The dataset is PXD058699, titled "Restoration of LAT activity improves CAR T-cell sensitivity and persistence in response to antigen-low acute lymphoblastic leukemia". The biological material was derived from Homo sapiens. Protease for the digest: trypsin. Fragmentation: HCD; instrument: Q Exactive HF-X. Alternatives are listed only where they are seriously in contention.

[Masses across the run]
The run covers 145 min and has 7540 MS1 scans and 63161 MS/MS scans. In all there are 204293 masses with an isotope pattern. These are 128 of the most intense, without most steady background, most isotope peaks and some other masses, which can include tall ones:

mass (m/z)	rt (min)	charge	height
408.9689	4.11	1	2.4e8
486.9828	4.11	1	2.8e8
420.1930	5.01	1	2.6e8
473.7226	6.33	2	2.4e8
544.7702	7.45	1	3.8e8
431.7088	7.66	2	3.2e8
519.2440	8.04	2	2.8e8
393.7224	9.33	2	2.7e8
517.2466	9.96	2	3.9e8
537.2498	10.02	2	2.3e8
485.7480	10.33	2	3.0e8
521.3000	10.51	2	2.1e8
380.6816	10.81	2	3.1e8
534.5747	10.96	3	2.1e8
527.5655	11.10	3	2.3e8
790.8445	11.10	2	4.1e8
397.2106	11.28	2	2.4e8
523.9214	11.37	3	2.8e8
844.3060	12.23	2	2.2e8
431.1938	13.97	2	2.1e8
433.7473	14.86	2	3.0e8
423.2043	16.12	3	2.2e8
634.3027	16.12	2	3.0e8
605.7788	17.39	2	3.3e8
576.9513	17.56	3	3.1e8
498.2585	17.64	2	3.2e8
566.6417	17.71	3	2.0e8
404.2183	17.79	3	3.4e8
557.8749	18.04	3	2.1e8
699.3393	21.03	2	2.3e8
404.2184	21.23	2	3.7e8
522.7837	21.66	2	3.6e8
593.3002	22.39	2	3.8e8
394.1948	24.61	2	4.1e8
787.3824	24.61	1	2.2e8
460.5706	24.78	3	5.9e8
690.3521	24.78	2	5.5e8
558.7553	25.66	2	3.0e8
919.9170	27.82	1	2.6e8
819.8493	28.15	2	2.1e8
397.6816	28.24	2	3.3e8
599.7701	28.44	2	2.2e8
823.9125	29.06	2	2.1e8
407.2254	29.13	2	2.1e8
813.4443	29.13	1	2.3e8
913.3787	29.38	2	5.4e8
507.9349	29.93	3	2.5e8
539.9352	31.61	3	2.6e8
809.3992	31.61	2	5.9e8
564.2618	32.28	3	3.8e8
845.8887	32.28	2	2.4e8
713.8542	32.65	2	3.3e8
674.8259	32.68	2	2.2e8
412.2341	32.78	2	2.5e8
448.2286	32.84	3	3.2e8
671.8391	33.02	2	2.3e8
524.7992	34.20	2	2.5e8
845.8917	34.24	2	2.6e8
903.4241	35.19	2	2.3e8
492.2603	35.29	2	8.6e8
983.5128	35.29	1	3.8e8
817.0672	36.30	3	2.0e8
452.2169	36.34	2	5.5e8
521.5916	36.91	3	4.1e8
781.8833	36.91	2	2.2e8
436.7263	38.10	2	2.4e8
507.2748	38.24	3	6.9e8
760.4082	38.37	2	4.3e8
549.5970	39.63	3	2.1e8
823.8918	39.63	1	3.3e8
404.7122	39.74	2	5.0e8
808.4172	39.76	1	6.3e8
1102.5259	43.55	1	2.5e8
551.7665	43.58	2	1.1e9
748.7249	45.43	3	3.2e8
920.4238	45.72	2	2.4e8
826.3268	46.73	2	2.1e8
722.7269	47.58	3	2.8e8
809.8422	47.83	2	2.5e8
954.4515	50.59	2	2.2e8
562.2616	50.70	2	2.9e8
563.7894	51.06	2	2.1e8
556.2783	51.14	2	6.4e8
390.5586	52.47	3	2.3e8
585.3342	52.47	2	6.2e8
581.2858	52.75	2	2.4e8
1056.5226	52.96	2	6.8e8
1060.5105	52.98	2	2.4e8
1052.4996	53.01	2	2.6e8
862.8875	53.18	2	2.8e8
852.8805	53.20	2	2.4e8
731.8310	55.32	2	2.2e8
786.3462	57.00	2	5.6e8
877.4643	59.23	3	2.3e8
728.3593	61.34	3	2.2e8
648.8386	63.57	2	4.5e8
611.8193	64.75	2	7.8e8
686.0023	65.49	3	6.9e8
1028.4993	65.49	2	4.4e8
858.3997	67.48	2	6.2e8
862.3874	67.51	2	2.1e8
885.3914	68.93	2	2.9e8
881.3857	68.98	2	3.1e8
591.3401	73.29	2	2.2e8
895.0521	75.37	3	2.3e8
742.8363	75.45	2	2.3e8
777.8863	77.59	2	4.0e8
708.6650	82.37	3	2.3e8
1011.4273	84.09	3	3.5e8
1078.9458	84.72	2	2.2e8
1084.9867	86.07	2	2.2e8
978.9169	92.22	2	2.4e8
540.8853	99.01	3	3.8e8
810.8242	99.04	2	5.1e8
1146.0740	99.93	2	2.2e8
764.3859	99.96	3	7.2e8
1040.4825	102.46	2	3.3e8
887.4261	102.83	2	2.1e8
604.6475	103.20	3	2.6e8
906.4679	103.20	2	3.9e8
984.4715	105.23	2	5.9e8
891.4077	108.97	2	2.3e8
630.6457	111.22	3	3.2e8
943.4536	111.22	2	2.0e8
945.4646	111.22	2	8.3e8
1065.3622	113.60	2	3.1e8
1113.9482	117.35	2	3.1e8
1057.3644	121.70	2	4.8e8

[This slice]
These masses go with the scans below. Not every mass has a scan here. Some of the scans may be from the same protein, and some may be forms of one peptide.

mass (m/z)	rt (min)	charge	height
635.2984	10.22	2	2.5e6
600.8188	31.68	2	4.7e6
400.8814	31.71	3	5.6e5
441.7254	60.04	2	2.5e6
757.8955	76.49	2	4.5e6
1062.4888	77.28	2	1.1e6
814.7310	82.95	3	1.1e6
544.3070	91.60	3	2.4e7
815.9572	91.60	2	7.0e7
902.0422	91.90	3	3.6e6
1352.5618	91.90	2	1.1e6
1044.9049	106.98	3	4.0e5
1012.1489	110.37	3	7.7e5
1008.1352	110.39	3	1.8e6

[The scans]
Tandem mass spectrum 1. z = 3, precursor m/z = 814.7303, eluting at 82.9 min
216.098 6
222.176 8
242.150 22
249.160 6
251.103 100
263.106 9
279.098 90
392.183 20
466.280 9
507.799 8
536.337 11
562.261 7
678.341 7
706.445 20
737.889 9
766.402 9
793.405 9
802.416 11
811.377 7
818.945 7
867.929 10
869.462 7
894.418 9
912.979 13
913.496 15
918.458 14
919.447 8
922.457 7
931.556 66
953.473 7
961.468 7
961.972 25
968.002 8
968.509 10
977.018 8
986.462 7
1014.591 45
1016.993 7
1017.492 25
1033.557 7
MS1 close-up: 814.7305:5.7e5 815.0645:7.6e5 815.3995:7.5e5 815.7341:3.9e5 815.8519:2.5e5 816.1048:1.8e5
Best hit: DYIQSTMETEK[Label:2H(4)]T[Phospho]PQGLSNLAK[Label:2H(4)]
Conf.: fairly confident
Lower-ranked matches: -
Protein: EKC/KEOPS complex subunit TP53RK (TP53RK, Q96S44)
Ion assignments: 216.098 -> QS internal | 222.176 -> y2 | 242.150 -> IQ internal | 251.103 -> a2 | 279.098 -> b2 | 392.183 -> b3 | 466.280 -> y9^2 | 507.799 -> y10-98^2 | 536.337 -> y5 | 706.445 -> y7 | 737.889 -> y13^2 | 793.405 -> y14-18^2 | 802.416 -> y14^2 | 818.945 -> y15-98^2 | 867.929 -> y15^2 | 869.462 -> y16-98^2 | 912.979 -> y17-98^2 | 918.458 -> y16^2 | 931.556 -> y9 | 953.473 -> y17-17^2 | 961.972 -> y17^2 | 977.018 -> y18-98^2 | 1014.591 -> y10-98 | 1016.993 -> y18-18^2 | 1017.492 -> y18-17^2 | 1033.557 -> y19-98^2

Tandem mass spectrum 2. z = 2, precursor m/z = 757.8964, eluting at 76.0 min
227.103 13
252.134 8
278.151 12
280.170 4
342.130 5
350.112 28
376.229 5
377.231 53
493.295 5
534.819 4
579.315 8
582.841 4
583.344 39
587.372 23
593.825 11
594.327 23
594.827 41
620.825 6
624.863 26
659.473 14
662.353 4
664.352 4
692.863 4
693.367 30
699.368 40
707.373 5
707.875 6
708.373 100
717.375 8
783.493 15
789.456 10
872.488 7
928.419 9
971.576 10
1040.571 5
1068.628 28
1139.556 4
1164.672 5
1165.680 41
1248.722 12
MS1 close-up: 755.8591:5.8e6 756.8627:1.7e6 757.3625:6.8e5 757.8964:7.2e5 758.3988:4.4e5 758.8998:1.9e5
Best hit: APT[Phospho]PPSTPVPLPEK[Label:2H(4)]
Conf.: confident
Lower-ranked matches: -
Protein: Histone-lysine N-methyltransferase 2B (KMT2B, Q9UMN6)
Ion assignments: 227.103 -> PE internal | 252.134 -> b3-98 | 350.112 -> b3 | 377.231 -> y3 | 534.819 -> y10^2 | 579.315 -> PPSTPV internal | 583.344 -> y11^2 | 587.372 -> y5 | 624.863 -> y12-98^2 | 783.493 -> y7 | 928.419 -> b9 | 971.576 -> y9 | 1040.571 -> b11-98 | 1068.628 -> y10 | 1165.680 -> y11 | 1248.722 -> y12-98

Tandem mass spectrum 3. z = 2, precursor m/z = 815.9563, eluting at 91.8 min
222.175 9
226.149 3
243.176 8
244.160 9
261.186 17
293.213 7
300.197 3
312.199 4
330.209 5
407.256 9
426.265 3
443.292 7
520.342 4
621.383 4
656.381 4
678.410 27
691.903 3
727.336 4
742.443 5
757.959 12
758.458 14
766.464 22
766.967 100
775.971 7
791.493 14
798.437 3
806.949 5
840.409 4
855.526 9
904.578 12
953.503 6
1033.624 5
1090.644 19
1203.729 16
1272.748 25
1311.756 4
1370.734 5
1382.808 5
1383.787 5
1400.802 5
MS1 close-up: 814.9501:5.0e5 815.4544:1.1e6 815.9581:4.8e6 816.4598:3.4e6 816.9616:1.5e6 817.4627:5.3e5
Best hit: K[Label:2H(4)]QS[Phospho]LGELIGTLNAAK[Label:2H(4)]
Conf.: confident
Lower-ranked matches: -
Protein: Triosephosphate isomerase (TPI1, P60174)
Ion assignments: 222.175 -> y2 | 243.176 -> b2-18 | 244.160 -> b2-17 | 261.186 -> b2 | 293.213 -> y3 | 330.209 -> b3-98 | 407.256 -> y4 | 443.292 -> b4-98 | 520.342 -> y5 | 621.383 -> y6 | 656.381 -> b13-98^2 | 678.410 -> y7 | 691.903 -> b14-98^2 | 727.336 -> b6 | 742.443 -> b7-98 | 766.967 -> precursor-98^2 | 791.493 -> y8 | 806.949 -> precursor-18^2 | 855.526 -> b8-98 | 904.578 -> y9 | 953.503 -> b8 | 1033.624 -> y10 | 1090.644 -> y11 | 1203.729 -> y12 | 1272.748 -> y13-98 | 1311.756 -> b13-98 | 1370.734 -> y13 | 1382.808 -> b14-98 | 1400.802 -> y14-98

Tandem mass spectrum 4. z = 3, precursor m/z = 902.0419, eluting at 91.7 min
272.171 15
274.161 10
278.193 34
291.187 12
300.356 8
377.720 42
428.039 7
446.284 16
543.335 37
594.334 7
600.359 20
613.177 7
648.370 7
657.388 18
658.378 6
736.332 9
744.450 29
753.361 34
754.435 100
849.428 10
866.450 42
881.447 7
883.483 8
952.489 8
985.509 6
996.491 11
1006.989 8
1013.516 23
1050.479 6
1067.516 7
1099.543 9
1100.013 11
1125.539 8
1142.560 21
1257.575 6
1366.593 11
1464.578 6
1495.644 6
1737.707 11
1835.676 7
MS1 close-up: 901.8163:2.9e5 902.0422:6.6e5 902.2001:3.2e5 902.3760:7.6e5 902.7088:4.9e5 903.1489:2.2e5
Best hit: QR[Label:13C(6)]PSYDIFEDS[Phospho]DDS[Phospho]EPGGPPAPR[Label:13C(6)]
Conf.: confident
Lower-ranked matches: -
Protein: Histone-lysine N-methyltransferase 2B (KMT2B, Q9UMN6)
Ion assignments: 272.171 -> y5^2 | 274.161 -> b2-17 | 278.193 -> y2 | 291.187 -> b2 | 377.720 -> y8^2 | 446.284 -> y4 | 543.335 -> y5 | 600.359 -> y6 | 657.388 -> y7 | 736.332 -> b6-17 | 753.361 -> b6 | 754.435 -> y8 | 849.428 -> b7-17 | 866.450 -> b7 | 883.483 -> y9 | 952.489 -> y10-98 | 996.491 -> b8-17 | 1013.516 -> b8 | 1050.479 -> y10 | 1067.516 -> y11-98 | 1125.539 -> b9-17 | 1142.560 -> b9 | 1257.575 -> b10 | 1464.578 -> y14-98

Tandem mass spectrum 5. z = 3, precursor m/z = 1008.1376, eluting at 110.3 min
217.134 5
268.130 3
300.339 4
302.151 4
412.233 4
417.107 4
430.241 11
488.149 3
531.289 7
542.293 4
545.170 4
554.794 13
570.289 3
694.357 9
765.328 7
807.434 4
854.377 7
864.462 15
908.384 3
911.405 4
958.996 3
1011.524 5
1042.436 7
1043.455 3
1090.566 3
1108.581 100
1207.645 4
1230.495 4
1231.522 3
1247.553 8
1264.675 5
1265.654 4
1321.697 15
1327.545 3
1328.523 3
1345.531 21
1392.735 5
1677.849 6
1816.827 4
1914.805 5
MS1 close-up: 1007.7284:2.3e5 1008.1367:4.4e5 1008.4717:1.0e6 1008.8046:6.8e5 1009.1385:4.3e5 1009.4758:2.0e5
Best hit: SRS[Phospho]VSSVAGMGMDPSTAGGVPFGLYTPASR
Conf.: tentative
Lower-ranked matches: SRSVS[Phospho]SVAGMGMDPSTAGGVPFGLYTPASR (doubtful); S[Phospho]RSVSSVAGMGMDPSTAGGVPFGLYTPASR (doubtful); SRSVSS[Phospho]VAGMGMDPSTAGGVPFGLYTPASR (doubtful)
The fragments leave the site open.
Protein: E3 ubiquitin-protein ligase ZNRF1 (ZNRF1, Q8ND25)
Ion assignments for the first candidate: 302.151 -> PFG internal | 412.233 -> b4-98 | 430.241 -> y4 | 531.289 -> y5 | 554.794 -> y10^2 | 694.357 -> y6 | 765.328 -> b7-18 | 807.434 -> y7 | 854.377 -> b8 | 864.462 -> y8 | 908.384 -> b19^2 | 911.405 -> b9 | 1011.524 -> y9 | 1042.436 -> b10 | 1090.566 -> y10-18 | 1108.581 -> y10 | 1207.645 -> y11 | 1230.495 -> b12 | 1247.553 -> b13-98 | 1264.675 -> y12 | 1321.697 -> y13 | 1328.523 -> b13-17 | 1345.531 -> b13 | 1392.735 -> y14 | 1677.849 -> y17 | 1816.827 -> b20-98 | 1914.805 -> b20

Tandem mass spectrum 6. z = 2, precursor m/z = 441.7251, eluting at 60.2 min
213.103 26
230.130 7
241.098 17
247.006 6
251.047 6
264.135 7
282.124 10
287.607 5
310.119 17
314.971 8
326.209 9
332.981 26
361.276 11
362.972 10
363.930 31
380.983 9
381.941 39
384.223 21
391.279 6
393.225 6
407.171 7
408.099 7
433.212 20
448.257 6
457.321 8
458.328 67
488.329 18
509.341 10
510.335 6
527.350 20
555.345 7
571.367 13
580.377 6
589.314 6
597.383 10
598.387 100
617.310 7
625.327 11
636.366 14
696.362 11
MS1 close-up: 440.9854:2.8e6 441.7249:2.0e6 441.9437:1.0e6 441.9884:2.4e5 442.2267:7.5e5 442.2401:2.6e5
Best hit: WAS[Phospho]PPLK[Label:2H(4)]
Conf.: confident
Lower-ranked matches: -
Protein: Histone-lysine N-methyltransferase 2B (KMT2B, Q9UMN6)
Ion assignments: 230.130 -> a2 | 361.276 -> y3 | 433.212 -> precursor-17^2 | 458.328 -> y4 | 527.350 -> y5-98 | 598.387 -> y6-98 | 625.327 -> y5 | 696.362 -> y6

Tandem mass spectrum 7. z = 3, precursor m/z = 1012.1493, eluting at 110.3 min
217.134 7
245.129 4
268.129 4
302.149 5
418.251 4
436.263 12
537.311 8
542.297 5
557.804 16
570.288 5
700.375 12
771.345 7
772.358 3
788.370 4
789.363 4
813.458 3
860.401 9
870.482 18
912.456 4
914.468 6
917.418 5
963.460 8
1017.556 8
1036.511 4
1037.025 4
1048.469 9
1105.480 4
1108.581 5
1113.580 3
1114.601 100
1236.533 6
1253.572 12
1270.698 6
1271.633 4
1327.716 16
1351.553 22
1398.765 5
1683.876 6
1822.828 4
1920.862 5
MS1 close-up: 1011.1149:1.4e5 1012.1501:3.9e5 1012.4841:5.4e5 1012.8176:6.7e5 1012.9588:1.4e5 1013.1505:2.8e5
Best hit: SR[Label:13C(6)]S[Phospho]VSSVAGMGMDPSTAGGVPFGLYTPASR[Label:13C(6)]
Conf.: tentative
Lower-ranked matches: SR[Label:13C(6)]SVS[Phospho]SVAGMGMDPSTAGGVPFGLYTPASR[Label:13C(6)] (doubtful); S[Phospho]R[Label:13C(6)]SVSSVAGMGMDPSTAGGVPFGLYTPASR[Label:13C(6)] (doubtful); SR[Label:13C(6)]SVSS[Phospho]VAGMGMDPSTAGGVPFGLYTPASR[Label:13C(6)] (doubtful)
The fragments leave the site open.
Protein: E3 ubiquitin-protein ligase ZNRF1 (ZNRF1, Q8ND25)
Ion assignments for the first candidate: 217.134 -> PF-28 internal | 245.129 -> PF internal | 302.149 -> PFG internal | 418.251 -> b4-98 | 436.263 -> y4 | 537.311 -> y5 | 557.804 -> y10^2 | 700.375 -> y6 | 771.345 -> b7-18 | 789.363 -> b7 | 813.458 -> y7 | 860.401 -> b8 | 870.482 -> y8 | 917.418 -> b9 | 1017.556 -> y9 | 1048.469 -> b10 | 1105.480 -> b11 | 1114.601 -> y10 | 1236.533 -> b12 | 1253.572 -> b13-98 | 1270.698 -> y12 | 1327.716 -> y13 | 1351.553 -> b13 | 1398.765 -> y14 | 1683.876 -> y17 | 1920.862 -> b20

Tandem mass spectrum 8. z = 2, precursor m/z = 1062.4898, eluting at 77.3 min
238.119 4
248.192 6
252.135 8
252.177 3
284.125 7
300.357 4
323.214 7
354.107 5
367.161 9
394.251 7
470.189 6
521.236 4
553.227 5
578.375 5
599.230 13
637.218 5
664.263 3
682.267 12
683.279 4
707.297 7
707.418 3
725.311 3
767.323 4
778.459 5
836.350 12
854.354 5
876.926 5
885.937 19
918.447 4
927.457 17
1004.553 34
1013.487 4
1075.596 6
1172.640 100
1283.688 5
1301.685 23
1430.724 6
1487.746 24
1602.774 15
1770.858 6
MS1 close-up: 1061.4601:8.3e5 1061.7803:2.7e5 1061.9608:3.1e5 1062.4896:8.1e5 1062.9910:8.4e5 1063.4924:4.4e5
Best hit: ATT[Phospho]PADGEEPAPEAEALAAAR[Label:13C(6)]
Conf.: fairly confident
Lower-ranked matches: -
Protein: EKC/KEOPS complex subunit TP53RK (TP53RK, Q96S44)
Ion assignments: 252.177 -> y2 | 284.125 -> PAD internal | 323.214 -> y3 | 354.107 -> b3 | 394.251 -> y4 | 470.189 -> PADGE internal | 578.375 -> y6 | 599.230 -> PADGEE internal | 707.418 -> y7 | 725.311 -> b8-98 | 778.459 -> y8 | 854.354 -> b9-98 | 876.926 -> y18-18^2 | 885.937 -> y18^2 | 927.457 -> y19-98^2 | 1004.553 -> y10 | 1075.596 -> y11 | 1172.640 -> y12 | 1301.685 -> y13 | 1430.724 -> y14 | 1487.746 -> y15 | 1602.774 -> y16 | 1770.858 -> y18

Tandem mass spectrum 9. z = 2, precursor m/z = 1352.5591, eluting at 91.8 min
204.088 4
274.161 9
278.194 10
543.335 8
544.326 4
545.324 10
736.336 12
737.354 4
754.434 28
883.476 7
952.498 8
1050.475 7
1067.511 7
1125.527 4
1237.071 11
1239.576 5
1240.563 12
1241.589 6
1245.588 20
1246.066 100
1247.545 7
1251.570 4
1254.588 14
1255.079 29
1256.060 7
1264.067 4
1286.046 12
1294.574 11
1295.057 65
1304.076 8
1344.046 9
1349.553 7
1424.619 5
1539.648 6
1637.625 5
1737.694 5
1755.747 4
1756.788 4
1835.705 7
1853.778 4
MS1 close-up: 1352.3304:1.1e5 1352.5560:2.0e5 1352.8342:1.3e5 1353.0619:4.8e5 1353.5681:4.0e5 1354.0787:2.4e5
The same neutral mass as scan 4, at another charge and at about the same time. The peaks in common include scan 4's y2, y5, y8, y9 and y10.
Best hit: QR[Label:13C(6)]PSYDIFEDS[Phospho]DDS[Phospho]EPGGPPAPR[Label:13C(6)]
Conf.: fairly confident
Lower-ranked matches: -
Protein: Histone-lysine N-methyltransferase 2B (KMT2B, Q9UMN6)
Ion assignments: 274.161 -> b2-17 | 278.194 -> y2 | 543.335 -> y5 | 736.336 -> b6-17 | 754.434 -> y8 | 883.476 -> y9 | 952.498 -> y10-98 | 1050.475 -> y10 | 1125.527 -> b9-17 | 1239.576 -> b10-18 | 1240.563 -> b10-17 | 1344.046 -> precursor-17^2 | 1349.553 -> y13-98 | 1637.625 -> b13-17 | 1853.778 -> y17-98

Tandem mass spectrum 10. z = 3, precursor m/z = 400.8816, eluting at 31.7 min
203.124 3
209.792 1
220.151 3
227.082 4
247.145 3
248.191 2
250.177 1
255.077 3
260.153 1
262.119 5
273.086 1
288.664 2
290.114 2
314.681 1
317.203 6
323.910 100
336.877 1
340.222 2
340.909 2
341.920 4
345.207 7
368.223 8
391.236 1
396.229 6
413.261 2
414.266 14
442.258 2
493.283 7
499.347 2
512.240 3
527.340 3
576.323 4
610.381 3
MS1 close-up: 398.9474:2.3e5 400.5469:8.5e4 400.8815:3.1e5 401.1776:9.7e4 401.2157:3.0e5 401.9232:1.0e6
Best hit: GR[Label:13C(6)]PPLT[Phospho]PSQR[Label:13C(6)]
Conf.: confident
Lower-ranked matches: -
Protein: Histone-lysine N-methyltransferase 2B (KMT2B, Q9UMN6)
Ion assignments: 203.124 -> b2-17 | 220.151 -> b2 | 247.145 -> y4^2 | 288.664 -> y5-98^2 | 317.203 -> b3 | 345.207 -> y6-98^2 | 368.223 -> precursor-98^3 | 396.229 -> y3 | 442.258 -> y8-98^2 | 493.283 -> y4 | 499.347 -> a5 | 527.340 -> b5 | 576.323 -> y5-98 | 610.381 -> b6-98

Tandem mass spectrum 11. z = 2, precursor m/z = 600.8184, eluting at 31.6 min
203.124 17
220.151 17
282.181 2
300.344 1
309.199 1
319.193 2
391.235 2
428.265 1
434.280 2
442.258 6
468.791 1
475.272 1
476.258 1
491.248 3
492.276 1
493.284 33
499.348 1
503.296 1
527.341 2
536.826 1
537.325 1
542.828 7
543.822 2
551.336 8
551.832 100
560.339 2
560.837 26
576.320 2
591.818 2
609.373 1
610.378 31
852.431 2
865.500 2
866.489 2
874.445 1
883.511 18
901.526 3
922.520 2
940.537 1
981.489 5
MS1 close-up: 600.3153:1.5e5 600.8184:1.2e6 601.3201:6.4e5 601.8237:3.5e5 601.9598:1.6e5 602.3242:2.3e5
Same neutral mass as scan 10, at another charge and at about the same time. Recurring here: scan 10's b2, b5 and y4.
Best hit: GR[Label:13C(6)]PPLT[Phospho]PSQR[Label:13C(6)]
Conf.: confident
Lower-ranked matches: -
Protein: Histone-lysine N-methyltransferase 2B (KMT2B, Q9UMN6)
Ion assignments: 203.124 -> b2-17 | 220.151 -> b2 | 309.199 -> y2 | 442.258 -> y8-98^2 | 475.272 -> y4-18 | 476.258 -> y4-17 | 491.248 -> y8^2 | 493.284 -> y4 | 499.348 -> a5 | 527.341 -> b5 | 551.832 -> precursor-98^2 | 576.320 -> y5-98 | 591.818 -> precursor-18^2 | 610.378 -> b6-98 | 883.511 -> y8-98 | 922.520 -> b9-98 | 981.489 -> y8

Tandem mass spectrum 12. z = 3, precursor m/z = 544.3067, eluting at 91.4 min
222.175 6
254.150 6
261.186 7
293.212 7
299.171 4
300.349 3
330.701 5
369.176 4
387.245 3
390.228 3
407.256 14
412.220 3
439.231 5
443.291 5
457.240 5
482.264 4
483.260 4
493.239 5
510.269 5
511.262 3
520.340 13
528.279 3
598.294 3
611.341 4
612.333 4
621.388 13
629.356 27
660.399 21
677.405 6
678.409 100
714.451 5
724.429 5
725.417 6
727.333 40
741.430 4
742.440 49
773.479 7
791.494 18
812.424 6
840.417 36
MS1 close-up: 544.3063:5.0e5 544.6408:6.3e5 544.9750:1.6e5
The same neutral mass as scan 3, in a different charge state and at about the same time. Recurring here: that scan's b6, y2, y3, y4, y5, y6, y7 and y8.
Best hit: K[Label:2H(4)]QS[Phospho]LGELIGTLNAAK[Label:2H(4)]
Conf.: confident
Lower-ranked matches: -
Protein: Triosephosphate isomerase (TPI1, P60174)
Ion assignments: 222.175 -> y2 | 261.186 -> b2 | 293.212 -> y3 | 299.171 -> LNA internal | 330.701 -> y7-18^2 | 387.245 -> y8-18^2 | 390.228 -> y4-17 | 407.256 -> y4 | 443.291 -> b4-98 | 520.340 -> y5 | 598.294 -> b5 | 621.388 -> y6 | 629.356 -> b6-98 | 660.399 -> y7-18 | 678.409 -> y7 | 727.333 -> b6 | 742.440 -> b7-98 | 773.479 -> y8-18 | 791.494 -> y8 | 812.424 -> a7 | 840.417 -> b7

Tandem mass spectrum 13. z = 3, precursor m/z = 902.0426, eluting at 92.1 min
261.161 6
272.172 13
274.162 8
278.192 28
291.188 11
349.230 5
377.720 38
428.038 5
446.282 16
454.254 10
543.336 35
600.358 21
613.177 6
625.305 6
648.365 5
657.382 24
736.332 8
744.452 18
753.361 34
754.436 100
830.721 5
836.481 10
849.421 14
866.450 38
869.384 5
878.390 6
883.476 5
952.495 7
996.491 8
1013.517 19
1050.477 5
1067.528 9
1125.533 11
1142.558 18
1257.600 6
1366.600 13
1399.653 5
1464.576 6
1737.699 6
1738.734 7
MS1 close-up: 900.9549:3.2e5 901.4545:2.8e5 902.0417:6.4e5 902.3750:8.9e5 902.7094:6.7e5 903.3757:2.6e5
Same precursor as scan 4 and at about the same time. Shared peaks include scan 4's y5, y5^2, y6, y7, y8, y8^2, y9 and y10.
Best hit: QR[Label:13C(6)]PSYDIFEDS[Phospho]DDS[Phospho]EPGGPPAPR[Label:13C(6)]
Conf.: confident
Lower-ranked matches: -
Protein: Histone-lysine N-methyltransferase 2B (KMT2B, Q9UMN6)
Ion assignments: 261.161 -> IF internal | 272.172 -> y5^2 | 274.162 -> b2-17 | 278.192 -> y2 | 291.188 -> b2 | 349.230 -> y3 | 377.720 -> y8^2 | 446.282 -> y4 | 543.336 -> y5 | 600.358 -> y6 | 657.382 -> y7 | 736.332 -> b6-17 | 753.361 -> b6 | 754.436 -> y8 | 849.421 -> b7-17 | 866.450 -> b7 | 869.384 -> precursor-98^3 | 883.476 -> y9 | 952.495 -> y10-98 | 996.491 -> b8-17 | 1013.517 -> b8 | 1050.477 -> y10 | 1067.528 -> y11-98 | 1125.533 -> b9-17 | 1142.558 -> b9 | 1464.576 -> y14-98

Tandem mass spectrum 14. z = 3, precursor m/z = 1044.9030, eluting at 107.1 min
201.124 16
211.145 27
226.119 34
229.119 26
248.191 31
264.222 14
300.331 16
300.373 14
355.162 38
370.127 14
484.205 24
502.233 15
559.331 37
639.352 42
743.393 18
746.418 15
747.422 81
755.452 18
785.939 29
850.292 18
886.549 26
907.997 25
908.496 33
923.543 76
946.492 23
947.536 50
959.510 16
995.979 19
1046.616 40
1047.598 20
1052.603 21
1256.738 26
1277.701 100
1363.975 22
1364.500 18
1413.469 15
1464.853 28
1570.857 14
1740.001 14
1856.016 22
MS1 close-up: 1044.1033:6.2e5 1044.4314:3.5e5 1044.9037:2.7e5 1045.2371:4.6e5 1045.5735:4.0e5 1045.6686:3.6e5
Best hit: VEVSPVLR[Label:13C(6)]PPITTS[Phospho]PPVPQEPAPVPSPPR[Label:13C(6)]
Conf.: tentative
Lower-ranked matches: VEVS[Phospho]PVLR[Label:13C(6)]PPITTSPPVPQEPAPVPSPPR[Label:13C(6)] (doubtful); VEVSPVLR[Label:13C(6)]PPIT[Phospho]TSPPVPQEPAPVPSPPR[Label:13C(6)] (doubtful); VEVSPVLR[Label:13C(6)]PPITT[Phospho]SPPVPQEPAPVPSPPR[Label:13C(6)] (doubtful)
The fragments leave the site open.
Protein: Histone-lysine N-methyltransferase 2B (KMT2B, Q9UMN6)
Ion assignments for the first candidate: 201.124 -> a2 | 211.145 -> PI internal | 226.119 -> PQ internal | 229.119 -> b2 | 355.162 -> PQE internal | 559.331 -> y5 | 639.352 -> y12^2 | 755.452 -> y7 | 785.939 -> y15^2 | 886.549 -> b8 | 923.543 -> y9 | 1277.701 -> y12 | 1464.853 -> b14-98 | 1570.857 -> y15 | 1856.016 -> b17

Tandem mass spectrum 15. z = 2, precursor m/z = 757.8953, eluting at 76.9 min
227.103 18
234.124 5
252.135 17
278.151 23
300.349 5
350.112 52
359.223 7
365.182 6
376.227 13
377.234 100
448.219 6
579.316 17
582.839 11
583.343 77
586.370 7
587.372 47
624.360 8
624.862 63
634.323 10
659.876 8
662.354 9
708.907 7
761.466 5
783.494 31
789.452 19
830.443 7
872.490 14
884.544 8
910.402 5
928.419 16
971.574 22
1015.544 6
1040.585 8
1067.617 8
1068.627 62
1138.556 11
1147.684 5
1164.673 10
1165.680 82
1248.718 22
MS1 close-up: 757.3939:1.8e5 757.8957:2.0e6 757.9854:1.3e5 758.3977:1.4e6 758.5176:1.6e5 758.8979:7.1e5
Same precursor as scan 2. Shared peaks include scan 2's b9, y3, y5, y7, y9, y10, y11 and y11^2.
Best hit: APT[Phospho]PPSTPVPLPEK[Label:2H(4)]
Conf.: confident
Lower-ranked matches: -
Protein: Histone-lysine N-methyltransferase 2B (KMT2B, Q9UMN6)
Ion assignments: 227.103 -> PE internal | 252.135 -> b3-98 | 350.112 -> b3 | 359.223 -> y3-18 | 377.234 -> y3 | 579.316 -> PPSTPV internal | 583.343 -> y11^2 | 587.372 -> y5 | 624.862 -> y12-98^2 | 634.323 -> b7-98 | 708.907 -> precursor-98^2 | 783.494 -> y7 | 830.443 -> b9-98 | 884.544 -> y8 | 910.402 -> b9-18 | 928.419 -> b9 | 971.574 -> y9 | 1040.585 -> b11-98 | 1068.627 -> y10 | 1138.556 -> b11 | 1165.680 -> y11 | 1248.718 -> y12-98

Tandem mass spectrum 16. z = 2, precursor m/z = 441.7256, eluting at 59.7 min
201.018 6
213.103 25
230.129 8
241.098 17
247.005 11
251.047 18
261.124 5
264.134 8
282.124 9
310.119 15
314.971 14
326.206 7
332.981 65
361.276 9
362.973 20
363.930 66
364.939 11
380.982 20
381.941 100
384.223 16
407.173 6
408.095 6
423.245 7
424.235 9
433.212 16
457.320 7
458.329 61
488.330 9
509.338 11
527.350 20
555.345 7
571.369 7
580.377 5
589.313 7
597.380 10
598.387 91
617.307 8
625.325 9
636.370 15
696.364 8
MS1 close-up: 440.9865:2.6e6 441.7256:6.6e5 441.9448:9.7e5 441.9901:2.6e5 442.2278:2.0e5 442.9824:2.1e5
Same precursor as scan 6 and at about the same time. The peaks in common include scan 6's y3, y4, y5 and y6.
Best hit: WAS[Phospho]PPLK[Label:2H(4)]
Conf.: confident
Lower-ranked matches: -
Protein: Histone-lysine N-methyltransferase 2B (KMT2B, Q9UMN6)
Ion assignments: 230.129 -> a2 | 361.276 -> y3 | 433.212 -> precursor-17^2 | 458.329 -> y4 | 527.350 -> y5-98 | 598.387 -> y6-98 | 625.325 -> y5 | 696.364 -> y6

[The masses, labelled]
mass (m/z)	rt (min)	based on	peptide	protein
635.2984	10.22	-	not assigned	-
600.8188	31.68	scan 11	GR[Label:13C(6)]PPLT[Phospho]PSQR[Label:13C(6)]	KMT2B
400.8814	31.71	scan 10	GR[Label:13C(6)]PPLT[Phospho]PSQR[Label:13C(6)]	KMT2B
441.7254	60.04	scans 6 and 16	WAS[Phospho]PPLK[Label:2H(4)]	KMT2B
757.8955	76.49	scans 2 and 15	APT[Phospho]PPSTPVPLPEK[Label:2H(4)]	KMT2B
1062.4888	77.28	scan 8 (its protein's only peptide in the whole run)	ATT[Phospho]PADGEEPAPEAEALAAAR[Label:13C(6)]	TP53RK (rests on one peptide)
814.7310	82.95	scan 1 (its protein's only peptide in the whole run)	DYIQSTMETEK[Label:2H(4)]T[Phospho]PQGLSNLAK[Label:2H(4)]	TP53RK (rests on one peptide)
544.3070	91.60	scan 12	K[Label:2H(4)]QS[Phospho]LGELIGTLNAAK[Label:2H(4)]	TPI1
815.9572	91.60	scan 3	K[Label:2H(4)]QS[Phospho]LGELIGTLNAAK[Label:2H(4)]	TPI1
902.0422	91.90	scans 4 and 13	QR[Label:13C(6)]PSYDIFEDS[Phospho]DDS[Phospho]EPGGPPAPR[Label:13C(6)]	KMT2B
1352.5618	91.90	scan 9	QR[Label:13C(6)]PSYDIFEDS[Phospho]DDS[Phospho]EPGGPPAPR[Label:13C(6)]	KMT2B
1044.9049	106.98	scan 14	VEVSPVLR[Label:13C(6)]PPITTS[Phospho]PPVPQEPAPVPSPPR[Label:13C(6)] (site uncertain)	KMT2B
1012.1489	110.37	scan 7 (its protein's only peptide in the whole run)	SR[Label:13C(6)]S[Phospho]VSSVAGMGMDPSTAGGVPFGLYTPASR[Label:13C(6)] (site uncertain)	ZNRF1 (rests on one peptide)
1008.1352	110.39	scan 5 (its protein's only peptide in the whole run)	SRS[Phospho]VSSVAGMGMDPSTAGGVPFGLYTPASR (site uncertain)	ZNRF1 (rests on one peptide)

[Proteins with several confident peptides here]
- Scans 1 and 8: 2 peptides of EKC/KEOPS complex subunit TP53RK (TP53RK, Q96S44). These scans cover residues 6-26 and 124-144 of its 253 residues.
- Scans 2, 4, 6, 9, 10, 11, 13, 14, 15 and 16: 5 peptides of Histone-lysine N-methyltransferase 2B (KMT2B, Q9UMN6). These scans cover residues 470-479, 557-599, 1082-1104 and 1928-1934 of its 2715 residues.